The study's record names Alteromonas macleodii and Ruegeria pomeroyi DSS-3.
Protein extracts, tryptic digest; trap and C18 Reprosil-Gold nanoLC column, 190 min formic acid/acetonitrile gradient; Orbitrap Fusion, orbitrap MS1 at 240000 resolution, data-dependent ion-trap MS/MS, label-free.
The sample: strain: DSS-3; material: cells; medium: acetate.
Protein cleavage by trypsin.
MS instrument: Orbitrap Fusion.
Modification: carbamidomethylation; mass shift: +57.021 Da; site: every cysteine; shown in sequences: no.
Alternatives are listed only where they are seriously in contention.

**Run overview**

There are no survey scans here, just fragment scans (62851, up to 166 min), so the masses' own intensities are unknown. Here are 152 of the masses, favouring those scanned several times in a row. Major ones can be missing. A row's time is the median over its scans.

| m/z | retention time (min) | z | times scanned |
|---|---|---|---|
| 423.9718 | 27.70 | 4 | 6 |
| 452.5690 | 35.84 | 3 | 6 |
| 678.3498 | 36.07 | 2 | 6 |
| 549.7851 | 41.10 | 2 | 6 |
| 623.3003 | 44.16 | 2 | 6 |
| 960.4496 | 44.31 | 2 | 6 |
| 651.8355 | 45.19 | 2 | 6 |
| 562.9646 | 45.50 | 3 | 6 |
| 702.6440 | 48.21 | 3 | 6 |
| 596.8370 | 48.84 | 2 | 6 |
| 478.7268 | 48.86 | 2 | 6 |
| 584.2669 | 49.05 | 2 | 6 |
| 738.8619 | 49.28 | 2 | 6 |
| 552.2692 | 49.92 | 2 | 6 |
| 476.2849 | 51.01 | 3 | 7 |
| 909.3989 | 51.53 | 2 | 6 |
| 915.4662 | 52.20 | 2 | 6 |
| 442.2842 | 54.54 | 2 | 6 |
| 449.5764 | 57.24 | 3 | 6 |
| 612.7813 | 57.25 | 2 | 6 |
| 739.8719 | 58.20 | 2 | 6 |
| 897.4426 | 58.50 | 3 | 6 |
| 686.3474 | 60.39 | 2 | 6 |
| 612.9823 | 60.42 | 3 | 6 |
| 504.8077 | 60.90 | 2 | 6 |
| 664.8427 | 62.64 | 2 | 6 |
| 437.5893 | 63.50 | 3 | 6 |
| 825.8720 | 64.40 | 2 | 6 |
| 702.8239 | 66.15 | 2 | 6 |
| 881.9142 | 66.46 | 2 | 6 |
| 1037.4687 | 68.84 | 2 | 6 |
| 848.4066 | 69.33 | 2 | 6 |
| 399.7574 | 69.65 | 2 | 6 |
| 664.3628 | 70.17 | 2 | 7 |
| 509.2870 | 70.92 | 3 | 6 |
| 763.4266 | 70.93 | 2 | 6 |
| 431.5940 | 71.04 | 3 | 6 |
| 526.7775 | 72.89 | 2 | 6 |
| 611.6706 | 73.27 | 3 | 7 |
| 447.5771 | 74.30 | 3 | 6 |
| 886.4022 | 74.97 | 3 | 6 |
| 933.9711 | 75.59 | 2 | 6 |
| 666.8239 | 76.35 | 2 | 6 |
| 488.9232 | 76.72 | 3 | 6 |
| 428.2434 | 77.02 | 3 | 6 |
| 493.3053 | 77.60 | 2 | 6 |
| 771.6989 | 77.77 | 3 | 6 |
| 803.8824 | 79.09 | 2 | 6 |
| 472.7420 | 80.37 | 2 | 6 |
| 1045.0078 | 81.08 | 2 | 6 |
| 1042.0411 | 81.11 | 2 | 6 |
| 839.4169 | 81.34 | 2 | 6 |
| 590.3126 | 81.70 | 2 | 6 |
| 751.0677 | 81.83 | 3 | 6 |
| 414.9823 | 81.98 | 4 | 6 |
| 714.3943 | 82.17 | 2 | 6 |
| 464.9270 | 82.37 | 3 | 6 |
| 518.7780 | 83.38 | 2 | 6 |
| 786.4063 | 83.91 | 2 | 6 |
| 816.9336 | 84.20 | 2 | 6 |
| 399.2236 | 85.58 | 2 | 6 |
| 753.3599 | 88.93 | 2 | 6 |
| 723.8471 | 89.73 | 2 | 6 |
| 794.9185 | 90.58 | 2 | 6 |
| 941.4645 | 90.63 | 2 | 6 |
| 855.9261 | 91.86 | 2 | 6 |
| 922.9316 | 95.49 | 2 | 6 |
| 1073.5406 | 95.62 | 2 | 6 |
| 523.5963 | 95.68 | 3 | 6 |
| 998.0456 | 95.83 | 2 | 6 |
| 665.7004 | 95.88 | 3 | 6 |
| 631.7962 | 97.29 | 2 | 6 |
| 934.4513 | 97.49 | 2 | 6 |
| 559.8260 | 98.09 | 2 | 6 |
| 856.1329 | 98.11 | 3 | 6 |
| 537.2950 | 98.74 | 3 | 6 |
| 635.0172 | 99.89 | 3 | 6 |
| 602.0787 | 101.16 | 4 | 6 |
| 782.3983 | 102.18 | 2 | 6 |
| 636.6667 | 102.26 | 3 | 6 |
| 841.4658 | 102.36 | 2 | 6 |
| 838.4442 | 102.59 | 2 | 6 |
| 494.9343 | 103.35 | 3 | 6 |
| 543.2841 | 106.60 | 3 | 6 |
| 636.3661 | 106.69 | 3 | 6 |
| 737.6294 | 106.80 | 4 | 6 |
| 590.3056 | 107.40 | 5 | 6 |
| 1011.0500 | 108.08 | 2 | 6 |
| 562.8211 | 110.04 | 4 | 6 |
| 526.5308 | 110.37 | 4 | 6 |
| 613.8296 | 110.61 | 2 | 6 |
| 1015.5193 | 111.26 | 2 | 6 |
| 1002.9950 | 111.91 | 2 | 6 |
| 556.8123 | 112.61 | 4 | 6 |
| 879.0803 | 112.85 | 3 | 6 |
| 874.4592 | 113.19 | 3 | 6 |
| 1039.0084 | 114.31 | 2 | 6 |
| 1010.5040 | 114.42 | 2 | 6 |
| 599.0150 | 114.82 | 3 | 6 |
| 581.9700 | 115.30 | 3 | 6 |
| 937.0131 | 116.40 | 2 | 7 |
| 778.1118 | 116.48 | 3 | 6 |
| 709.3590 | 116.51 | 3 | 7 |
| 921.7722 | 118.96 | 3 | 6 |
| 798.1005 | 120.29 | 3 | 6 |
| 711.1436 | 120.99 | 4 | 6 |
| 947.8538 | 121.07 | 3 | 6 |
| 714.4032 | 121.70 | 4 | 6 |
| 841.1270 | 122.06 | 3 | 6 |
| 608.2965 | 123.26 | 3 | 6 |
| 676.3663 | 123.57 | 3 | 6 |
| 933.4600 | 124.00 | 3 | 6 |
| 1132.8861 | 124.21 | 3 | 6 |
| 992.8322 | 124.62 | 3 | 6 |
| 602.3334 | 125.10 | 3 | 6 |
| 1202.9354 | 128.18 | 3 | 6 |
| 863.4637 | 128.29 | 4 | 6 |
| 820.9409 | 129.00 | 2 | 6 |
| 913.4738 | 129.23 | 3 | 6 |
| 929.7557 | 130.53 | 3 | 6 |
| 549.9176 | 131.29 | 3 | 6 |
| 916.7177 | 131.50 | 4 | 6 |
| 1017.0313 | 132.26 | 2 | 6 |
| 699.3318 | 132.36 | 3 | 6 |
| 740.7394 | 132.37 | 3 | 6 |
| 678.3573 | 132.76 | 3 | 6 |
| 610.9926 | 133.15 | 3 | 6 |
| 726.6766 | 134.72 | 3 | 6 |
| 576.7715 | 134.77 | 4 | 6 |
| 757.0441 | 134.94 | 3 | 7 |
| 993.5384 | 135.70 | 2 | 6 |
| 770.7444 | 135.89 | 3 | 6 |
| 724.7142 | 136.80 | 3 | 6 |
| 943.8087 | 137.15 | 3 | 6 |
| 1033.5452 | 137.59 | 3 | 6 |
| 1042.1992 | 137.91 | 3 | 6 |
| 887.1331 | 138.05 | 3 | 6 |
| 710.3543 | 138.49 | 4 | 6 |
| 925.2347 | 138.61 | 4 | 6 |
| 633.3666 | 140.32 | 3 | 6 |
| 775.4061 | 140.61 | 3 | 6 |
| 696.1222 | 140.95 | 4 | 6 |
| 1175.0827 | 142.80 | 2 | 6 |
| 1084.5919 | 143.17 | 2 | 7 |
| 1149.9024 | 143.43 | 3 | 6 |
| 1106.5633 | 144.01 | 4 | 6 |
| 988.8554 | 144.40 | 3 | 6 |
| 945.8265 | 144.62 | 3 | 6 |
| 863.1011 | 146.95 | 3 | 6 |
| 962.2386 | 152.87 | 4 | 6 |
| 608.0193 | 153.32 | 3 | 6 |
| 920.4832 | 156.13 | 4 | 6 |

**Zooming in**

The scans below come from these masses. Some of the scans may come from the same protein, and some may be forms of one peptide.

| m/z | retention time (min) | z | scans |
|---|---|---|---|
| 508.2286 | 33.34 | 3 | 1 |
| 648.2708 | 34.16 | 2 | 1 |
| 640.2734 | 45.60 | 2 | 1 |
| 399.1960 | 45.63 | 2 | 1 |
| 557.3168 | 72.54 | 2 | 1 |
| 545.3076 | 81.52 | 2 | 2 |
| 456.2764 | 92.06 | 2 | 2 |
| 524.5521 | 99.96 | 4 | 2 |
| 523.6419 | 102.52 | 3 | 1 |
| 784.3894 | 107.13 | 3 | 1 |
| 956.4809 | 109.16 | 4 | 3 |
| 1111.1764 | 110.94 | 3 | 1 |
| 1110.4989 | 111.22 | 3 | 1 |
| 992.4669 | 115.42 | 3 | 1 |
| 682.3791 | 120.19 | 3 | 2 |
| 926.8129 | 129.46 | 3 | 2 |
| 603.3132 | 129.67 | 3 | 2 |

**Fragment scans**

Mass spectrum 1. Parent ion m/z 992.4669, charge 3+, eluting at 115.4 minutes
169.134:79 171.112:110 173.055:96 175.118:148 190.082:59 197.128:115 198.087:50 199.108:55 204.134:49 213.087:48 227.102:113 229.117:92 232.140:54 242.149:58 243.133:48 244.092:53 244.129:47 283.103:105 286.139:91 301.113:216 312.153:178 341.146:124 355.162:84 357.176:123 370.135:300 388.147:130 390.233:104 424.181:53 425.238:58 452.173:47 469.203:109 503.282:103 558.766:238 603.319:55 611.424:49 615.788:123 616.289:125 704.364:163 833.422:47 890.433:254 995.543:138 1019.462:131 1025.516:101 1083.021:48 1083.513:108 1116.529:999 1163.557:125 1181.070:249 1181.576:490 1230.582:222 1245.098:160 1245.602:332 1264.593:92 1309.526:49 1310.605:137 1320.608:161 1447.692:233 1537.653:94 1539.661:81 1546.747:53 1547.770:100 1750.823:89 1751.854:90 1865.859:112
Sequence: DGQSVGAPVDLADGFVHFSTAEQAGETAAK
Confidence: 90%
Identified fragments: 1181.576 y23^2+i; 1245.602 y25^2+i; 370.135 b4-H2O; 1181.070 y23^2; 1447.692 y14; 301.113 b3; 312.153 internal PVD; 1245.098 y25^2; 1310.605 y13; 388.147 b4; 1163.557 y12; 357.176 internal LADG; 1865.859 y18; 469.203 b5-H2O; 283.103 b3-H2O; 390.233 y4; 1025.516 y20^2; 173.055 b2; 1264.593 b14-H2O; 1750.823 y17; 425.238 internal PVDL; 244.092 internal ADG; 1546.747 y15; 1083.021 y21^2; 244.129 internal SVG

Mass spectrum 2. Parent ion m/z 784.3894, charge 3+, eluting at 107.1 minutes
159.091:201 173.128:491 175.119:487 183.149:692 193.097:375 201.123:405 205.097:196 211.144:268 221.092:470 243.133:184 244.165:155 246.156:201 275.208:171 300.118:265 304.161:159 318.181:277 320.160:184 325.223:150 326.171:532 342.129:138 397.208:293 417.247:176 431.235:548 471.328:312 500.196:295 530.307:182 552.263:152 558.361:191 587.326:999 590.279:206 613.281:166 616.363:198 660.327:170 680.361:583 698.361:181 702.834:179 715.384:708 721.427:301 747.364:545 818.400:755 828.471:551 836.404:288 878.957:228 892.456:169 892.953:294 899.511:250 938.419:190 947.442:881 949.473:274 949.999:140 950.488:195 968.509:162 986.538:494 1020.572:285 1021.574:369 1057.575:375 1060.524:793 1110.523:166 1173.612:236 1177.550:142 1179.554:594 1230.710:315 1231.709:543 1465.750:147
Sequence: TVSYGSGTAGGPAAIIEASNELER selected as M+1
Confidence: 99%
Identified fragments: 947.442 y8; 1060.524 y9; 818.400 y7; 747.364 y6; 173.128 a2; 175.119 y1; 201.123 b2; 1173.612 y10; 938.419 b11; 698.361 y13-NH3^2; 417.247 y3; 660.327 y5; 304.161 y2; 1177.550 b14

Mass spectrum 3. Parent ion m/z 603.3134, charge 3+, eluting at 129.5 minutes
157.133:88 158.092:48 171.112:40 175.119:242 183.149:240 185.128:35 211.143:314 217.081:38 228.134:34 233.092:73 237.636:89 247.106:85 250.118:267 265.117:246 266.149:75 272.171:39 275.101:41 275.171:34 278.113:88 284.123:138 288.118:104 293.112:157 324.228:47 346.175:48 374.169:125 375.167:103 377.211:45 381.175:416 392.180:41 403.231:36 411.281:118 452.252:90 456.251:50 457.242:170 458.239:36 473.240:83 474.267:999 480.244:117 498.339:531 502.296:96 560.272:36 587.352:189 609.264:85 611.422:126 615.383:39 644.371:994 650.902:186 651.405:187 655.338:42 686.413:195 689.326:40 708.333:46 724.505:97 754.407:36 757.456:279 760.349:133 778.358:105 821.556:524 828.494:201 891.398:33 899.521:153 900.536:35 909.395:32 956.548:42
Sequence: EYVVSEAMAALGIPTTR
Confidence: 99%
Identified fragments: 474.267 y4; 644.371 y6; 211.143 internal IP; 757.456 y7; 265.117 a2; 175.119 y1; 183.149 internal IP-CO; 828.494 y8; 587.352 y5; 457.242 y4-NH3; 293.112 b2; 899.521 y9; 760.349 b7-H2O; 374.169 b3-H2O; 778.358 b7; 288.118 internal SEA; 237.636 y4^2; 157.133 internal AL-CO; 473.240 b4-H2O; 456.251 y4-H2O; 158.092 y1-NH3; 377.211 y3; 392.180 b3; 275.101 b2-H2O; 171.112 internal LG; 217.081 internal SE; 560.272 b5-H2O; 185.128 internal AL; 891.398 b8-H2O; 909.395 b8
Looks chimeric with: NYPMPPADVPLIPILR, 3+, precursor 602.67. Ions: 278.113 b2; 375.167 b3; 498.339 y4; 611.422 y5; 724.505 y6; 821.556 y7

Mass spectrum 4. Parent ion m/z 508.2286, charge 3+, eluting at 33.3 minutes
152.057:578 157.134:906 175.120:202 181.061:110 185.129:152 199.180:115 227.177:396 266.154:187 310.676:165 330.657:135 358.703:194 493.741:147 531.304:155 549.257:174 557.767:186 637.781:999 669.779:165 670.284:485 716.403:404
Sequence: ALCQQEM[+15.9949]DERAR
Confidence: 50%
Next best: other [50%]
Identified fragments: 637.781 y10-CH4SO^2; 157.134 a2; 175.120 y1; 266.154 y4^2; 669.779 y10^2; 531.304 y4; 185.129 b2

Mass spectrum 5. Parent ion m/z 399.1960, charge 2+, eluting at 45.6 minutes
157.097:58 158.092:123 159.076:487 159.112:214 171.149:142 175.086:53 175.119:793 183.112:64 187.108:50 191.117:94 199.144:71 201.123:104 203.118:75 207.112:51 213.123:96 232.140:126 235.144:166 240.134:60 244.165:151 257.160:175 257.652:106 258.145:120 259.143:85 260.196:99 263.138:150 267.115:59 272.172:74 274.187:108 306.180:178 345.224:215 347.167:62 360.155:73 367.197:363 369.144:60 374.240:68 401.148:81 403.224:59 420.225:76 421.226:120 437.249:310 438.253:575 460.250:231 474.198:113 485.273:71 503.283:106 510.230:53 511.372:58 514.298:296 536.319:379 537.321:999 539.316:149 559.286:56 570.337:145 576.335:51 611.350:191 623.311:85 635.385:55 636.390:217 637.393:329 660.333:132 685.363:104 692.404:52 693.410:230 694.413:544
Sequence: no confident match

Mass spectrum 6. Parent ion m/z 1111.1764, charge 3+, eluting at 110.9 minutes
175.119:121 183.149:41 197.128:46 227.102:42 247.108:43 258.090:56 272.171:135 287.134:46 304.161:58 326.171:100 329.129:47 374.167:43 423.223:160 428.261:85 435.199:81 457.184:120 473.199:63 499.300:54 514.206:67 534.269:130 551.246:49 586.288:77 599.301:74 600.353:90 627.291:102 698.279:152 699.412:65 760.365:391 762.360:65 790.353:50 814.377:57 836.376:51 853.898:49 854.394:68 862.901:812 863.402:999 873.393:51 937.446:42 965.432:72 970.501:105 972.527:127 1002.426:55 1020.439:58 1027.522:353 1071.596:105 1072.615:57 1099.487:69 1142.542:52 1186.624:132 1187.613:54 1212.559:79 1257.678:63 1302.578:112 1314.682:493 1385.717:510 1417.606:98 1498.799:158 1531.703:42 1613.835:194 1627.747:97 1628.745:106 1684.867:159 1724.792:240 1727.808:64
Sequence: ITNGAEPCAQGIYTEPPLDCDGPLPEVMER selected as M+2
Confidence: 99%
Identified fragments: 863.402 y15^2+i; 862.901 y15^2; 760.365 y6; 1027.522 y9; 1724.792 y15; 423.223 internal PPLD; 698.279 internal PPLDCD; 534.269 y4; 175.119 y1; 457.184 internal PCAQ; 1302.578 y11; 1628.745 y14+i; 970.501 y8; 627.291 internal PCAQGI; 326.171 internal PLD; 1417.606 y12; 1627.747 y14; 435.199 y3; 1212.559 b12; 1099.487 b11; 854.394 y15-NH3^2; 514.206 internal PCAQG; 304.161 y2; 814.377 y14^2; 1142.542 y10; 853.898 y15-H2O^2; 329.129 internal PCA; 197.128 b2-H2O; 287.134 y2-NH3

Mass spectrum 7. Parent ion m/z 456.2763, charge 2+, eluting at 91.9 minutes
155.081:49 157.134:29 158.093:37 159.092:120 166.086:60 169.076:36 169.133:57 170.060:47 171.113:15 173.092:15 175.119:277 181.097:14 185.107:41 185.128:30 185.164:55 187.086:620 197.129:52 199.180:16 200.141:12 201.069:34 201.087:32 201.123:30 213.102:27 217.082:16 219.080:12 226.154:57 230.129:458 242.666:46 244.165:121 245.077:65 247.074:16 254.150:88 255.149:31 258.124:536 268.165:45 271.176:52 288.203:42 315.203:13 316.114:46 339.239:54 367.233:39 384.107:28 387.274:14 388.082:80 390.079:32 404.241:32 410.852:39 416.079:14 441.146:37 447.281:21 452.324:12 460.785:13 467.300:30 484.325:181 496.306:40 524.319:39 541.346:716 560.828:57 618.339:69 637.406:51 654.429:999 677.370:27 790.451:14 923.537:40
Sequence: AWLGPVLR
Confidence: 99%
Identified fragments: 654.429 y6; 541.346 y5; 258.124 b2; 230.129 a2; 175.119 y1; 484.325 y4; 159.092 imm. W; 254.150 internal GPV; 169.133 internal PV-CO; 271.176 y5^2; 197.129 internal PV; 637.406 y6-NH3; 155.081 internal GP; 242.666 y4^2; 268.165 internal LGP; 288.203 y2; 367.233 internal LGPV; 524.319 y5-NH3; 158.093 y1-NH3; 467.300 y4-NH3; 171.113 internal LG; 387.274 y3

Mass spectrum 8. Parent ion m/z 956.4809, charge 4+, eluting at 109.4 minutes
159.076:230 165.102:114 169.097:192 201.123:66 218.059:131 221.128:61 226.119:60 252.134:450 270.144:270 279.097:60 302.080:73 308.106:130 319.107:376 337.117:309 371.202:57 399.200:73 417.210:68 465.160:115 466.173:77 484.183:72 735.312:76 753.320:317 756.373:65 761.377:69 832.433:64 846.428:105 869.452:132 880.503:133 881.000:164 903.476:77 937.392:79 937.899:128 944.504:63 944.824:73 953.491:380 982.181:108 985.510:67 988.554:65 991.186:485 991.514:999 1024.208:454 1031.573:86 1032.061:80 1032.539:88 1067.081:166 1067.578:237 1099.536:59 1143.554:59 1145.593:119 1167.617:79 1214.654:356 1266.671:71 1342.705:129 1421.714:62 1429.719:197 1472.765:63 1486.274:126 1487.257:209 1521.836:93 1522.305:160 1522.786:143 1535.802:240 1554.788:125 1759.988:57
Sequence: LNTVLARPYADQPDHIDLTRPPSASEIVPATFCGT
Confidence: 90%
Identified fragments: 991.514 b27^3+i; 991.186 b27^3; 1024.208 b28^3; 252.134 internal PAT-H2O; 953.491 b26^3; 319.107 y3-H2O; 1214.654 b11; 753.320 y7; 337.117 y3; 270.144 internal PAT; 1535.802 b28^2; 159.076 y2-H2O; 1429.719 b26^2; 169.097 internal PA; 218.059 internal CG; 308.106 internal FC; 1342.705 b12; 1486.274 b27^2; 1554.788 b14; 1145.593 b20^2; 846.428 b15^2; 466.173 y4-H2O; 735.312 y7-H2O; 484.183 y4; 417.210 internal PATF; 201.123 internal TV; 226.119 internal QP

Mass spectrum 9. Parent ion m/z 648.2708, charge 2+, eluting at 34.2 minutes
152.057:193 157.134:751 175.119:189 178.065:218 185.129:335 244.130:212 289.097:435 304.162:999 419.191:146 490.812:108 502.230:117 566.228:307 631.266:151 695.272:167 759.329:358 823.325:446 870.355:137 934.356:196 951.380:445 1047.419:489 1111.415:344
Sequence: ALCQQEM[+15.9949]DER
Confidence: 99%
Identified fragments: 304.162 y2; 157.134 a2; 1047.419 y8-CH4SO; 823.325 y6; 951.380 y7; 289.097 internal CQ; 759.329 y6-CH4SO; 1111.415 y8; 185.129 b2; 566.228 y4; 934.356 y7-NH3; 175.119 y1; 695.272 y5; 631.266 y5-CH4SO; 419.191 y3; 502.230 y4-CH4SO

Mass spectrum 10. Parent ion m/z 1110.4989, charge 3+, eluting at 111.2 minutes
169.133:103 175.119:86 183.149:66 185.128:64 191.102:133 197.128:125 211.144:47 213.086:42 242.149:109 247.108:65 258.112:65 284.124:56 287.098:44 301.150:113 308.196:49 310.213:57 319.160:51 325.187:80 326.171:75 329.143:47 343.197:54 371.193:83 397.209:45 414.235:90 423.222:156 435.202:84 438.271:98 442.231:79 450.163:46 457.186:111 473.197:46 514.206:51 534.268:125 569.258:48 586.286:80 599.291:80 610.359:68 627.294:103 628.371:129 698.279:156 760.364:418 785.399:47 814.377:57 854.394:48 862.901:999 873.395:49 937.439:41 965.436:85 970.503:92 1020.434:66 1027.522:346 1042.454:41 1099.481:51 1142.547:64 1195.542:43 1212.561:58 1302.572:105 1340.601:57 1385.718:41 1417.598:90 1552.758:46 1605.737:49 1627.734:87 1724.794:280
Sequence: ITNGAEPCAQGIYTEPPLDCDGPLPEVMER
Confidence: 90%
Identified fragments: 862.901 y15^2; 760.364 y6; 1027.522 y9; 1724.794 y15; 423.222 internal PPLD; 698.279 internal PPLDCD; 534.268 y4; 197.128 b2-H2O; 457.186 internal PCAQ; 1302.572 y11; 627.294 internal PCAQGI; 970.503 y8; 1417.598 y12; 1627.734 y14; 175.119 y1; 435.202 y3; 586.286 b6; 326.171 internal PLD; 183.149 internal PL-CO; 1142.547 y10; 1212.561 b12; 814.377 y14^2; 1099.481 b11; 514.206 internal PCAQG; 308.196 internal PPL; 1605.737 b15; 569.258 b6-NH3; 854.394 y15-NH3^2; 211.144 internal PL; 1195.542 b12-NH3; 1042.454 b10

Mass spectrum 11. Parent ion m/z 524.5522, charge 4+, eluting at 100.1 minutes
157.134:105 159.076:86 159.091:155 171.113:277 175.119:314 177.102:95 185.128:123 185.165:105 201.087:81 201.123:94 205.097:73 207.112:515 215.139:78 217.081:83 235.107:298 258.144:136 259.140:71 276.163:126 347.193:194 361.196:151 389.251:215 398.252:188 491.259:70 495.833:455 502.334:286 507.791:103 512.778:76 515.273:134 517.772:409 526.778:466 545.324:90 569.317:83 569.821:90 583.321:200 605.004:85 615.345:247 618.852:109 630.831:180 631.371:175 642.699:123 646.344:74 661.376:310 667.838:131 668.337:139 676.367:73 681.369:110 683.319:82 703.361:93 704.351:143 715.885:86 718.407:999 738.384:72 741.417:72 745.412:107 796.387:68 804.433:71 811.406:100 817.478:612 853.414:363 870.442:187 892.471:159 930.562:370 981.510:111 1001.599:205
Sequence: IGIARPGEGDKALVSELLTR
Confidence: 99%
Identified fragments: 718.407 y6; 817.478 y7; 930.562 y8; 175.119 y1; 661.376 y19^3; 502.334 y4; 171.113 b2; 389.251 y3; 1001.599 y9; 583.321 b12^2; 398.252 internal GIAR; 631.371 y5; 276.163 y2; 259.140 y2-NH3

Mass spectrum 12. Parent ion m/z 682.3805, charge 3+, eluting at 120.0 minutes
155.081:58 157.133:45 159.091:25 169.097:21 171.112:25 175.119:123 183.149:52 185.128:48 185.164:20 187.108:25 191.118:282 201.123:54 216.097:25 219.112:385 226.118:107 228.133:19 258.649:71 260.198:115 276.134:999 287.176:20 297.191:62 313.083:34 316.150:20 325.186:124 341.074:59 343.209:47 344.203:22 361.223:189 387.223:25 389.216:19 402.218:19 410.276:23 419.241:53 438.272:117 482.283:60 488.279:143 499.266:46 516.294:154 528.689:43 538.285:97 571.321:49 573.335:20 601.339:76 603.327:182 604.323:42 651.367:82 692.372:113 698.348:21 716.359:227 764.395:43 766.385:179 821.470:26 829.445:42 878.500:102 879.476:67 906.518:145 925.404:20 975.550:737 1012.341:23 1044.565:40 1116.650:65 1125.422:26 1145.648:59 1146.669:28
Sequence: LSDVLWSQPLPLVDGIHR
Confidence: 90%
Identified fragments: 906.518 y8; 175.119 y1; 1116.650 y10; 482.283 y4; 201.123 b2; 159.091 imm. W; 316.150 b3

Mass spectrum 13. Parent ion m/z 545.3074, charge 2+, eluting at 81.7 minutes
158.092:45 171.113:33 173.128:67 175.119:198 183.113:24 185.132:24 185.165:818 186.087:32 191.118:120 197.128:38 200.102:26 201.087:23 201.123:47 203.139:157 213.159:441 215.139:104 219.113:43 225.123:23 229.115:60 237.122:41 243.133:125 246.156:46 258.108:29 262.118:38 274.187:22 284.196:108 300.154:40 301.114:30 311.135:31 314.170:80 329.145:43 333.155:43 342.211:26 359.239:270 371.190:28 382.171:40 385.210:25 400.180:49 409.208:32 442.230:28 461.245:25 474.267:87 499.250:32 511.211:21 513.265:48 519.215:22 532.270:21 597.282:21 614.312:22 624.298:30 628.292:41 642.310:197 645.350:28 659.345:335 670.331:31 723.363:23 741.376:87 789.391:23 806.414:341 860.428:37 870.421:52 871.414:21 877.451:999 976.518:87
Sequence: LVAFNADLAR
Confidence: 99%
Identified fragments: 877.451 y8; 185.165 a2; 213.159 b2; 806.414 y7; 659.345 y6; 359.239 y3; 175.119 y1; 191.118 internal AF-CO; 284.196 b3; 976.518 y9; 474.267 y4; 246.156 y2; 158.092 y1-NH3; 219.113 internal AF; 333.155 internal AFN; 300.154 internal ADL; 262.118 internal FN; 860.428 y8-NH3; 171.113 internal VA; 186.087 internal NA; 301.114 internal NAD; 371.190 internal ADLA; 342.211 y3-NH3; 789.391 y7-NH3

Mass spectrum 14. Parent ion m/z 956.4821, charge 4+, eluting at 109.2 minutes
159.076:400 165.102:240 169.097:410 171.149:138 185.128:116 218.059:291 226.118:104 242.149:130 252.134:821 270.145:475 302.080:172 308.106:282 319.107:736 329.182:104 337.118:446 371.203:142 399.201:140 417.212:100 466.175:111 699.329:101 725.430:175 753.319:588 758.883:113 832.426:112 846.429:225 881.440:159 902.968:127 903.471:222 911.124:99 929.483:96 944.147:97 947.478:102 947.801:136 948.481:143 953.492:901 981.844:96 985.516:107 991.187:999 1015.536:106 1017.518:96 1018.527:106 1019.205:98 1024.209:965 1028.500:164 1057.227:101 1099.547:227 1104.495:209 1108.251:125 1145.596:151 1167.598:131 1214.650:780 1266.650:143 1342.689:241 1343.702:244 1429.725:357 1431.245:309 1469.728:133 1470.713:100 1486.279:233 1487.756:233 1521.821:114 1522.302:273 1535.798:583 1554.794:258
Same precursor as scan 8 and at about the same time. The peaks in common include that scan's b26^2, b26^3, b27^2, b27^3, b28^2, b28^3, y3 and y7.
Sequence: LNTVLARPYADQPDHIDLTRPPSASEIVPATFCGT
Confidence: 90%
Identified fragments: 991.187 b27^3; 1024.209 b28^3; 953.492 b26^3; 252.134 internal PAT-H2O; 1214.650 b11; 319.107 y3-H2O; 753.319 y7; 1535.798 b28^2; 270.145 internal PAT; 337.118 y3; 169.097 internal PA; 159.076 y2-H2O; 1429.725 b26^2; 218.059 internal CG; 308.106 internal FC; 1554.794 b14; 1343.702 b12+i; 1342.689 b12; 1486.279 b27^2; 846.429 b15^2; 903.471 b16^2+i; 1145.596 b20^2; 902.968 b16^2; 185.128 internal LA; 466.175 y4-H2O; 226.118 internal QP; 329.182 b3; 947.478 y9-H2O; 417.212 internal PATF; 1470.713 y27-H2O^2

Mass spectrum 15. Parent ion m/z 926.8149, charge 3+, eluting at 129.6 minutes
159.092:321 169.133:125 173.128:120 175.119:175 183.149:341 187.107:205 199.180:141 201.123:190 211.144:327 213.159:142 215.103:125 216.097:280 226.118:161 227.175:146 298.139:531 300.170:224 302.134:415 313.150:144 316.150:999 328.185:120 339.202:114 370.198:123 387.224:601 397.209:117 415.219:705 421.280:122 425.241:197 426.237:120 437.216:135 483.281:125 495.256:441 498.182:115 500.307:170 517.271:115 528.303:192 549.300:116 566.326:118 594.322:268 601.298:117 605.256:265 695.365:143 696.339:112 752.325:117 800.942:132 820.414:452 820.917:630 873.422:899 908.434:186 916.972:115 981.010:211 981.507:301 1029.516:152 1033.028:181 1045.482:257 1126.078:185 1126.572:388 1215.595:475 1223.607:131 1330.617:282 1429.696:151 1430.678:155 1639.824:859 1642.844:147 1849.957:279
Relative to scan 12, this peptide measures about 733.30 Da heavier. The peaks in common include that scan's b2 and b3. Shifted by that mass: that scan's y1 to 908.434 (y7 here), y4 to 1215.595 (y10 here), y8 to 1639.824 (y14 here), y10 to 1849.957 (y16 here).
Sequence: LSDVLWSQPLPLVDGIHRFPQEMT
Confidence: 99%
Identified fragments: 316.150 b3; 1639.824 y14; 415.219 b4; 820.917 y14^2+i; 387.224 a4; 298.139 b3-H2O; 1215.595 y10; 820.414 y14^2; 302.134 internal SDV; 1126.572 y19^2+i; 183.149 internal PL-CO; 211.144 internal PL; 159.092 imm. W; 981.507 y17-NH3^2+i; 1330.617 y11; 216.097 internal SQ; 1849.957 y16; 605.256 y5; 1045.482 y8; 300.170 internal LW; 981.010 y17-NH3^2; 187.107 internal DV-CO; 425.241 internal PLVD; 528.303 b5; 201.123 b2; 908.434 y7; 1126.078 y19^2; 1033.028 y18^2; 500.307 a5; 226.118 internal QP; 1429.696 y12; 313.150 internal SQP; 213.159 internal VL; 215.103 internal DV; 421.280 internal PLPL; 173.128 a2; 426.237 internal SQPL; 328.185 internal DVL; 752.325 y6; 397.209 b4-H2O; 916.972 y16-NH3^2; 339.202 internal QPL

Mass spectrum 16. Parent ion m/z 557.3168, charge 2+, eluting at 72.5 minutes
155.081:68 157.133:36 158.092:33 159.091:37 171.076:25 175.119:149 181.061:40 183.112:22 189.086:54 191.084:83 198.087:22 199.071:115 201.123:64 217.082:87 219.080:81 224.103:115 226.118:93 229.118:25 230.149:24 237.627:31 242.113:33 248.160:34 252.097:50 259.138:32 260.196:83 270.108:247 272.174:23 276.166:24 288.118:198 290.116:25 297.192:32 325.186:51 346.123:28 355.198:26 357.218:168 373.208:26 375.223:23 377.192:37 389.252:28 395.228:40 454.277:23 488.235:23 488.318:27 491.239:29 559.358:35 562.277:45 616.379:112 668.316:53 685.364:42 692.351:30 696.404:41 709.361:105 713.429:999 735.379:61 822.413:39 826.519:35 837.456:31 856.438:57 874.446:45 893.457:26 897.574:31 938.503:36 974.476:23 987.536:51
Sequence: ESALPGAVLTR
Confidence: 99%
Identified fragments: 713.429 y7; 270.108 b3-H2O; 288.118 b3; 357.218 y7^2; 175.119 y1; 199.071 b2-H2O; 616.379 y6; 226.118 internal PGA; 217.082 b2; 155.081 internal PG; 189.086 a2; 325.186 internal PGAV; 696.404 y7-NH3; 826.519 y8; 559.358 y5; 158.092 y1-NH3; 259.138 y2-NH3; 389.252 y3; 488.318 y4; 276.166 y2

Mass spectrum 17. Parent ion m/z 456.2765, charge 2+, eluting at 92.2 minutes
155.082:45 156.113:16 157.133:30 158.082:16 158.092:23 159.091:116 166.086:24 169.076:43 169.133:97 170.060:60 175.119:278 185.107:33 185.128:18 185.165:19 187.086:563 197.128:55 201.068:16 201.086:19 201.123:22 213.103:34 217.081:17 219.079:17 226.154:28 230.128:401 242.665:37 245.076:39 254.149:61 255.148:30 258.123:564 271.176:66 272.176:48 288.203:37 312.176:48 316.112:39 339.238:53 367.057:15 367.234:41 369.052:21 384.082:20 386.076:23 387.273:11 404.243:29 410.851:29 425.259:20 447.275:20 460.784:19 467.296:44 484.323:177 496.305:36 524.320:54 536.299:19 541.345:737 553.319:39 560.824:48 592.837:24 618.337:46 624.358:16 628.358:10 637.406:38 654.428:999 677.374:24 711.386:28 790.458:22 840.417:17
Same precursor as scan 7 and at about the same time. The peaks in common include that scan's y1, y2, y3, y4, y4^2, y5, y5^2 and y6.
Sequence: AWLGPVLR
Confidence: 99%
Identified fragments: 654.428 y6; 541.345 y5; 258.123 b2; 230.128 a2; 175.119 y1; 484.323 y4; 159.091 imm. W; 169.133 internal PV-CO; 271.176 y5^2; 254.149 internal GPV; 197.128 internal PV; 524.320 y5-NH3; 155.082 internal GP; 467.296 y4-NH3; 367.234 internal LGPV; 637.406 y6-NH3; 288.203 y2; 242.665 y4^2; 158.092 y1-NH3; 447.275 p-H2O^2; 387.273 y3

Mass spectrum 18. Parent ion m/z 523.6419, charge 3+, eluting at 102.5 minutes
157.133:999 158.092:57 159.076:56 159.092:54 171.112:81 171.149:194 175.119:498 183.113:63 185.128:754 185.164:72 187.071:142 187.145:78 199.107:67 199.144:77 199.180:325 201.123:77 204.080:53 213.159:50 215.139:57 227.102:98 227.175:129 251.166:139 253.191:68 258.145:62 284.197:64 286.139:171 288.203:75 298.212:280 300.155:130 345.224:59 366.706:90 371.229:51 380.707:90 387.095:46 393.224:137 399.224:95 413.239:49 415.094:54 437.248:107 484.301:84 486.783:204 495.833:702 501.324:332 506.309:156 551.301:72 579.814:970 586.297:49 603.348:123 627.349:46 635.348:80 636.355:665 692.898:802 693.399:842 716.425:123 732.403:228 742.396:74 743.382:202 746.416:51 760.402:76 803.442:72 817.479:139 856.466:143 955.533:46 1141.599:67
Sequence: AILLGEVLGSDGIRR
Confidence: 99%
Identified fragments: 157.133 a2; 579.814 y11^2; 693.399 y13^2+i; 692.898 y13^2; 185.128 b2; 636.355 y12^2; 175.119 y1; 501.324 y4; 199.180 internal IL-CO; 298.212 b3; 486.783 y9^2; 743.382 y7-NH3; 286.139 internal GEV; 856.466 y8-NH3; 187.071 internal GE; 251.166 y4^2; 300.155 internal LGE; 227.175 internal IL; 437.248 y8^2; 399.224 internal LGEV; 380.707 y7^2; 484.301 y4-NH3; 171.112 internal LG; 760.402 y7; 742.396 y7-H2O; 551.301 y10^2; 185.164 internal VL-CO; 1141.599 y11-NH3; 284.197 internal LLG; 258.145 internal LGS; 158.092 y1-NH3; 159.076 internal GE-CO; 213.159 internal VL; 413.239 internal LLGE; 955.533 y9-NH3; 627.349 y12-H2O^2

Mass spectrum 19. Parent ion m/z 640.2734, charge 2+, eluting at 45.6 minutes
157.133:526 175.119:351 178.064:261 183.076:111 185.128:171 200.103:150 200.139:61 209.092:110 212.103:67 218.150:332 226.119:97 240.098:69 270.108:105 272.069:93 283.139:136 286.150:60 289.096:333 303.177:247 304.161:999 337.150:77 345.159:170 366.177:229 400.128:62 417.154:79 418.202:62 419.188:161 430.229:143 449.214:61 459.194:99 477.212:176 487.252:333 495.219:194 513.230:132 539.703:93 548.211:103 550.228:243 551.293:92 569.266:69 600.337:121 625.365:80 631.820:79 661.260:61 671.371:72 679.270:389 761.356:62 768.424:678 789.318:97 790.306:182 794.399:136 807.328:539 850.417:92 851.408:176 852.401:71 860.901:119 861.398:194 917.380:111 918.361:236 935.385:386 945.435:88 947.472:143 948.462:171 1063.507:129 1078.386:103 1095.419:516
Compared with scan 9, this peptide measures about 15.99 Da lighter. Shared peaks include scan 9's b2, y1, y2 and y3. Moved by the same mass: scan 9's y4 to 550.228, y5 to 679.270, y6 to 807.328, y7 to 935.385, y8 to 1095.419.
Sequence: ALCQQEMDER
Confidence: 99%
Identified fragments: 304.161 y2; 807.328 y6; 157.133 a2; 1095.419 y8; 679.270 y5; 935.385 y7; 175.119 y1; 289.096 internal CQ; 550.228 y4; 918.361 y7-NH3; 790.306 y6-NH3; 185.128 b2; 345.159 b3; 419.188 y3; 917.380 y7-H2O; 548.211 y8^2; 1078.386 y8-NH3; 459.194 y7-H2O^2; 789.318 y6-H2O; 539.703 y8-NH3^2; 417.154 internal CQQ; 661.260 y5-H2O; 286.150 y2-H2O

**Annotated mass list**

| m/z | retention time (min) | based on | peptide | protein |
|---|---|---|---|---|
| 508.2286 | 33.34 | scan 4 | ALCQQEM[+15.9949]DERAR (only a guess) | speB-1, if the peptide is right |
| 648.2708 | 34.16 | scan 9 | ALCQQEM[+15.9949]DER | speB-1 |
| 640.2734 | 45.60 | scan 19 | ALCQQEMDER | speB-1 |
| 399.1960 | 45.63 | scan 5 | no label | - |
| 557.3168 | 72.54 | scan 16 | ESALPGAVLTR | ydiU |
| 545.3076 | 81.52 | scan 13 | LVAFNADLAR | ydiU |
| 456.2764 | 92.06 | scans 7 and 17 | AWLGPVLR | ydiU |
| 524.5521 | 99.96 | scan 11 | IGIARPGEGDKALVSELLTR | ydiU |
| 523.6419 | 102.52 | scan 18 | AILLGEVLGSDGIRR | ydiU |
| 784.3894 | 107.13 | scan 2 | TVSYGSGTAGGPAAIIEASNELER selected as M+1 | speB-1 |
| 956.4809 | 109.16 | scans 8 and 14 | LNTVLARPYADQPDHIDLTRPPSASEIVPATFCGT | ydiU |
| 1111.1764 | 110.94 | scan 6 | ITNGAEPCAQGIYTEPPLDCDGPLPEVMER selected as M+2 | speB-1 |
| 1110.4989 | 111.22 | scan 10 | ITNGAEPCAQGIYTEPPLDCDGPLPEVMER | speB-1 |
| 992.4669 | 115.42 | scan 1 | DGQSVGAPVDLADGFVHFSTAEQAGETAAK | DUF952 domain-containing protein (Q5LPE3) |
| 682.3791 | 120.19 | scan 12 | LSDVLWSQPLPLVDGIHR | DUF952 domain-containing protein (Q5LPE3) |
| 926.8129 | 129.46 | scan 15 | LSDVLWSQPLPLVDGIHRFPQEMT | DUF952 domain-containing protein (Q5LPE3) |
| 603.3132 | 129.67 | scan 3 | EYVVSEAMAALGIPTTR | ydiU |

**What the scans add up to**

- Scans 1, 12 and 15: 3 peptides of DUF952 domain-containing protein (SPO2905, Q5LPE3). These scans cover residues 18-47 and 89-112 of its 112 residues.
- Scans 2, 6, 9, 10 and 19: 3 peptides of Agmatinase (speB-1, Q5LVU6). These scans cover residues 30-83 and 166-175 of its 282 residues. Scan 4 may belong here too.
- Scans 3, 7, 8, 11, 13, 14, 16, 17 and 18: 7 peptides of Protein nucleotidyltransferase YdiU (ydiU, Q5LQK9). These scans cover residues 32-41, 90-104, 124-148, 162-172, 336-355 and 438-472 of its 472 residues.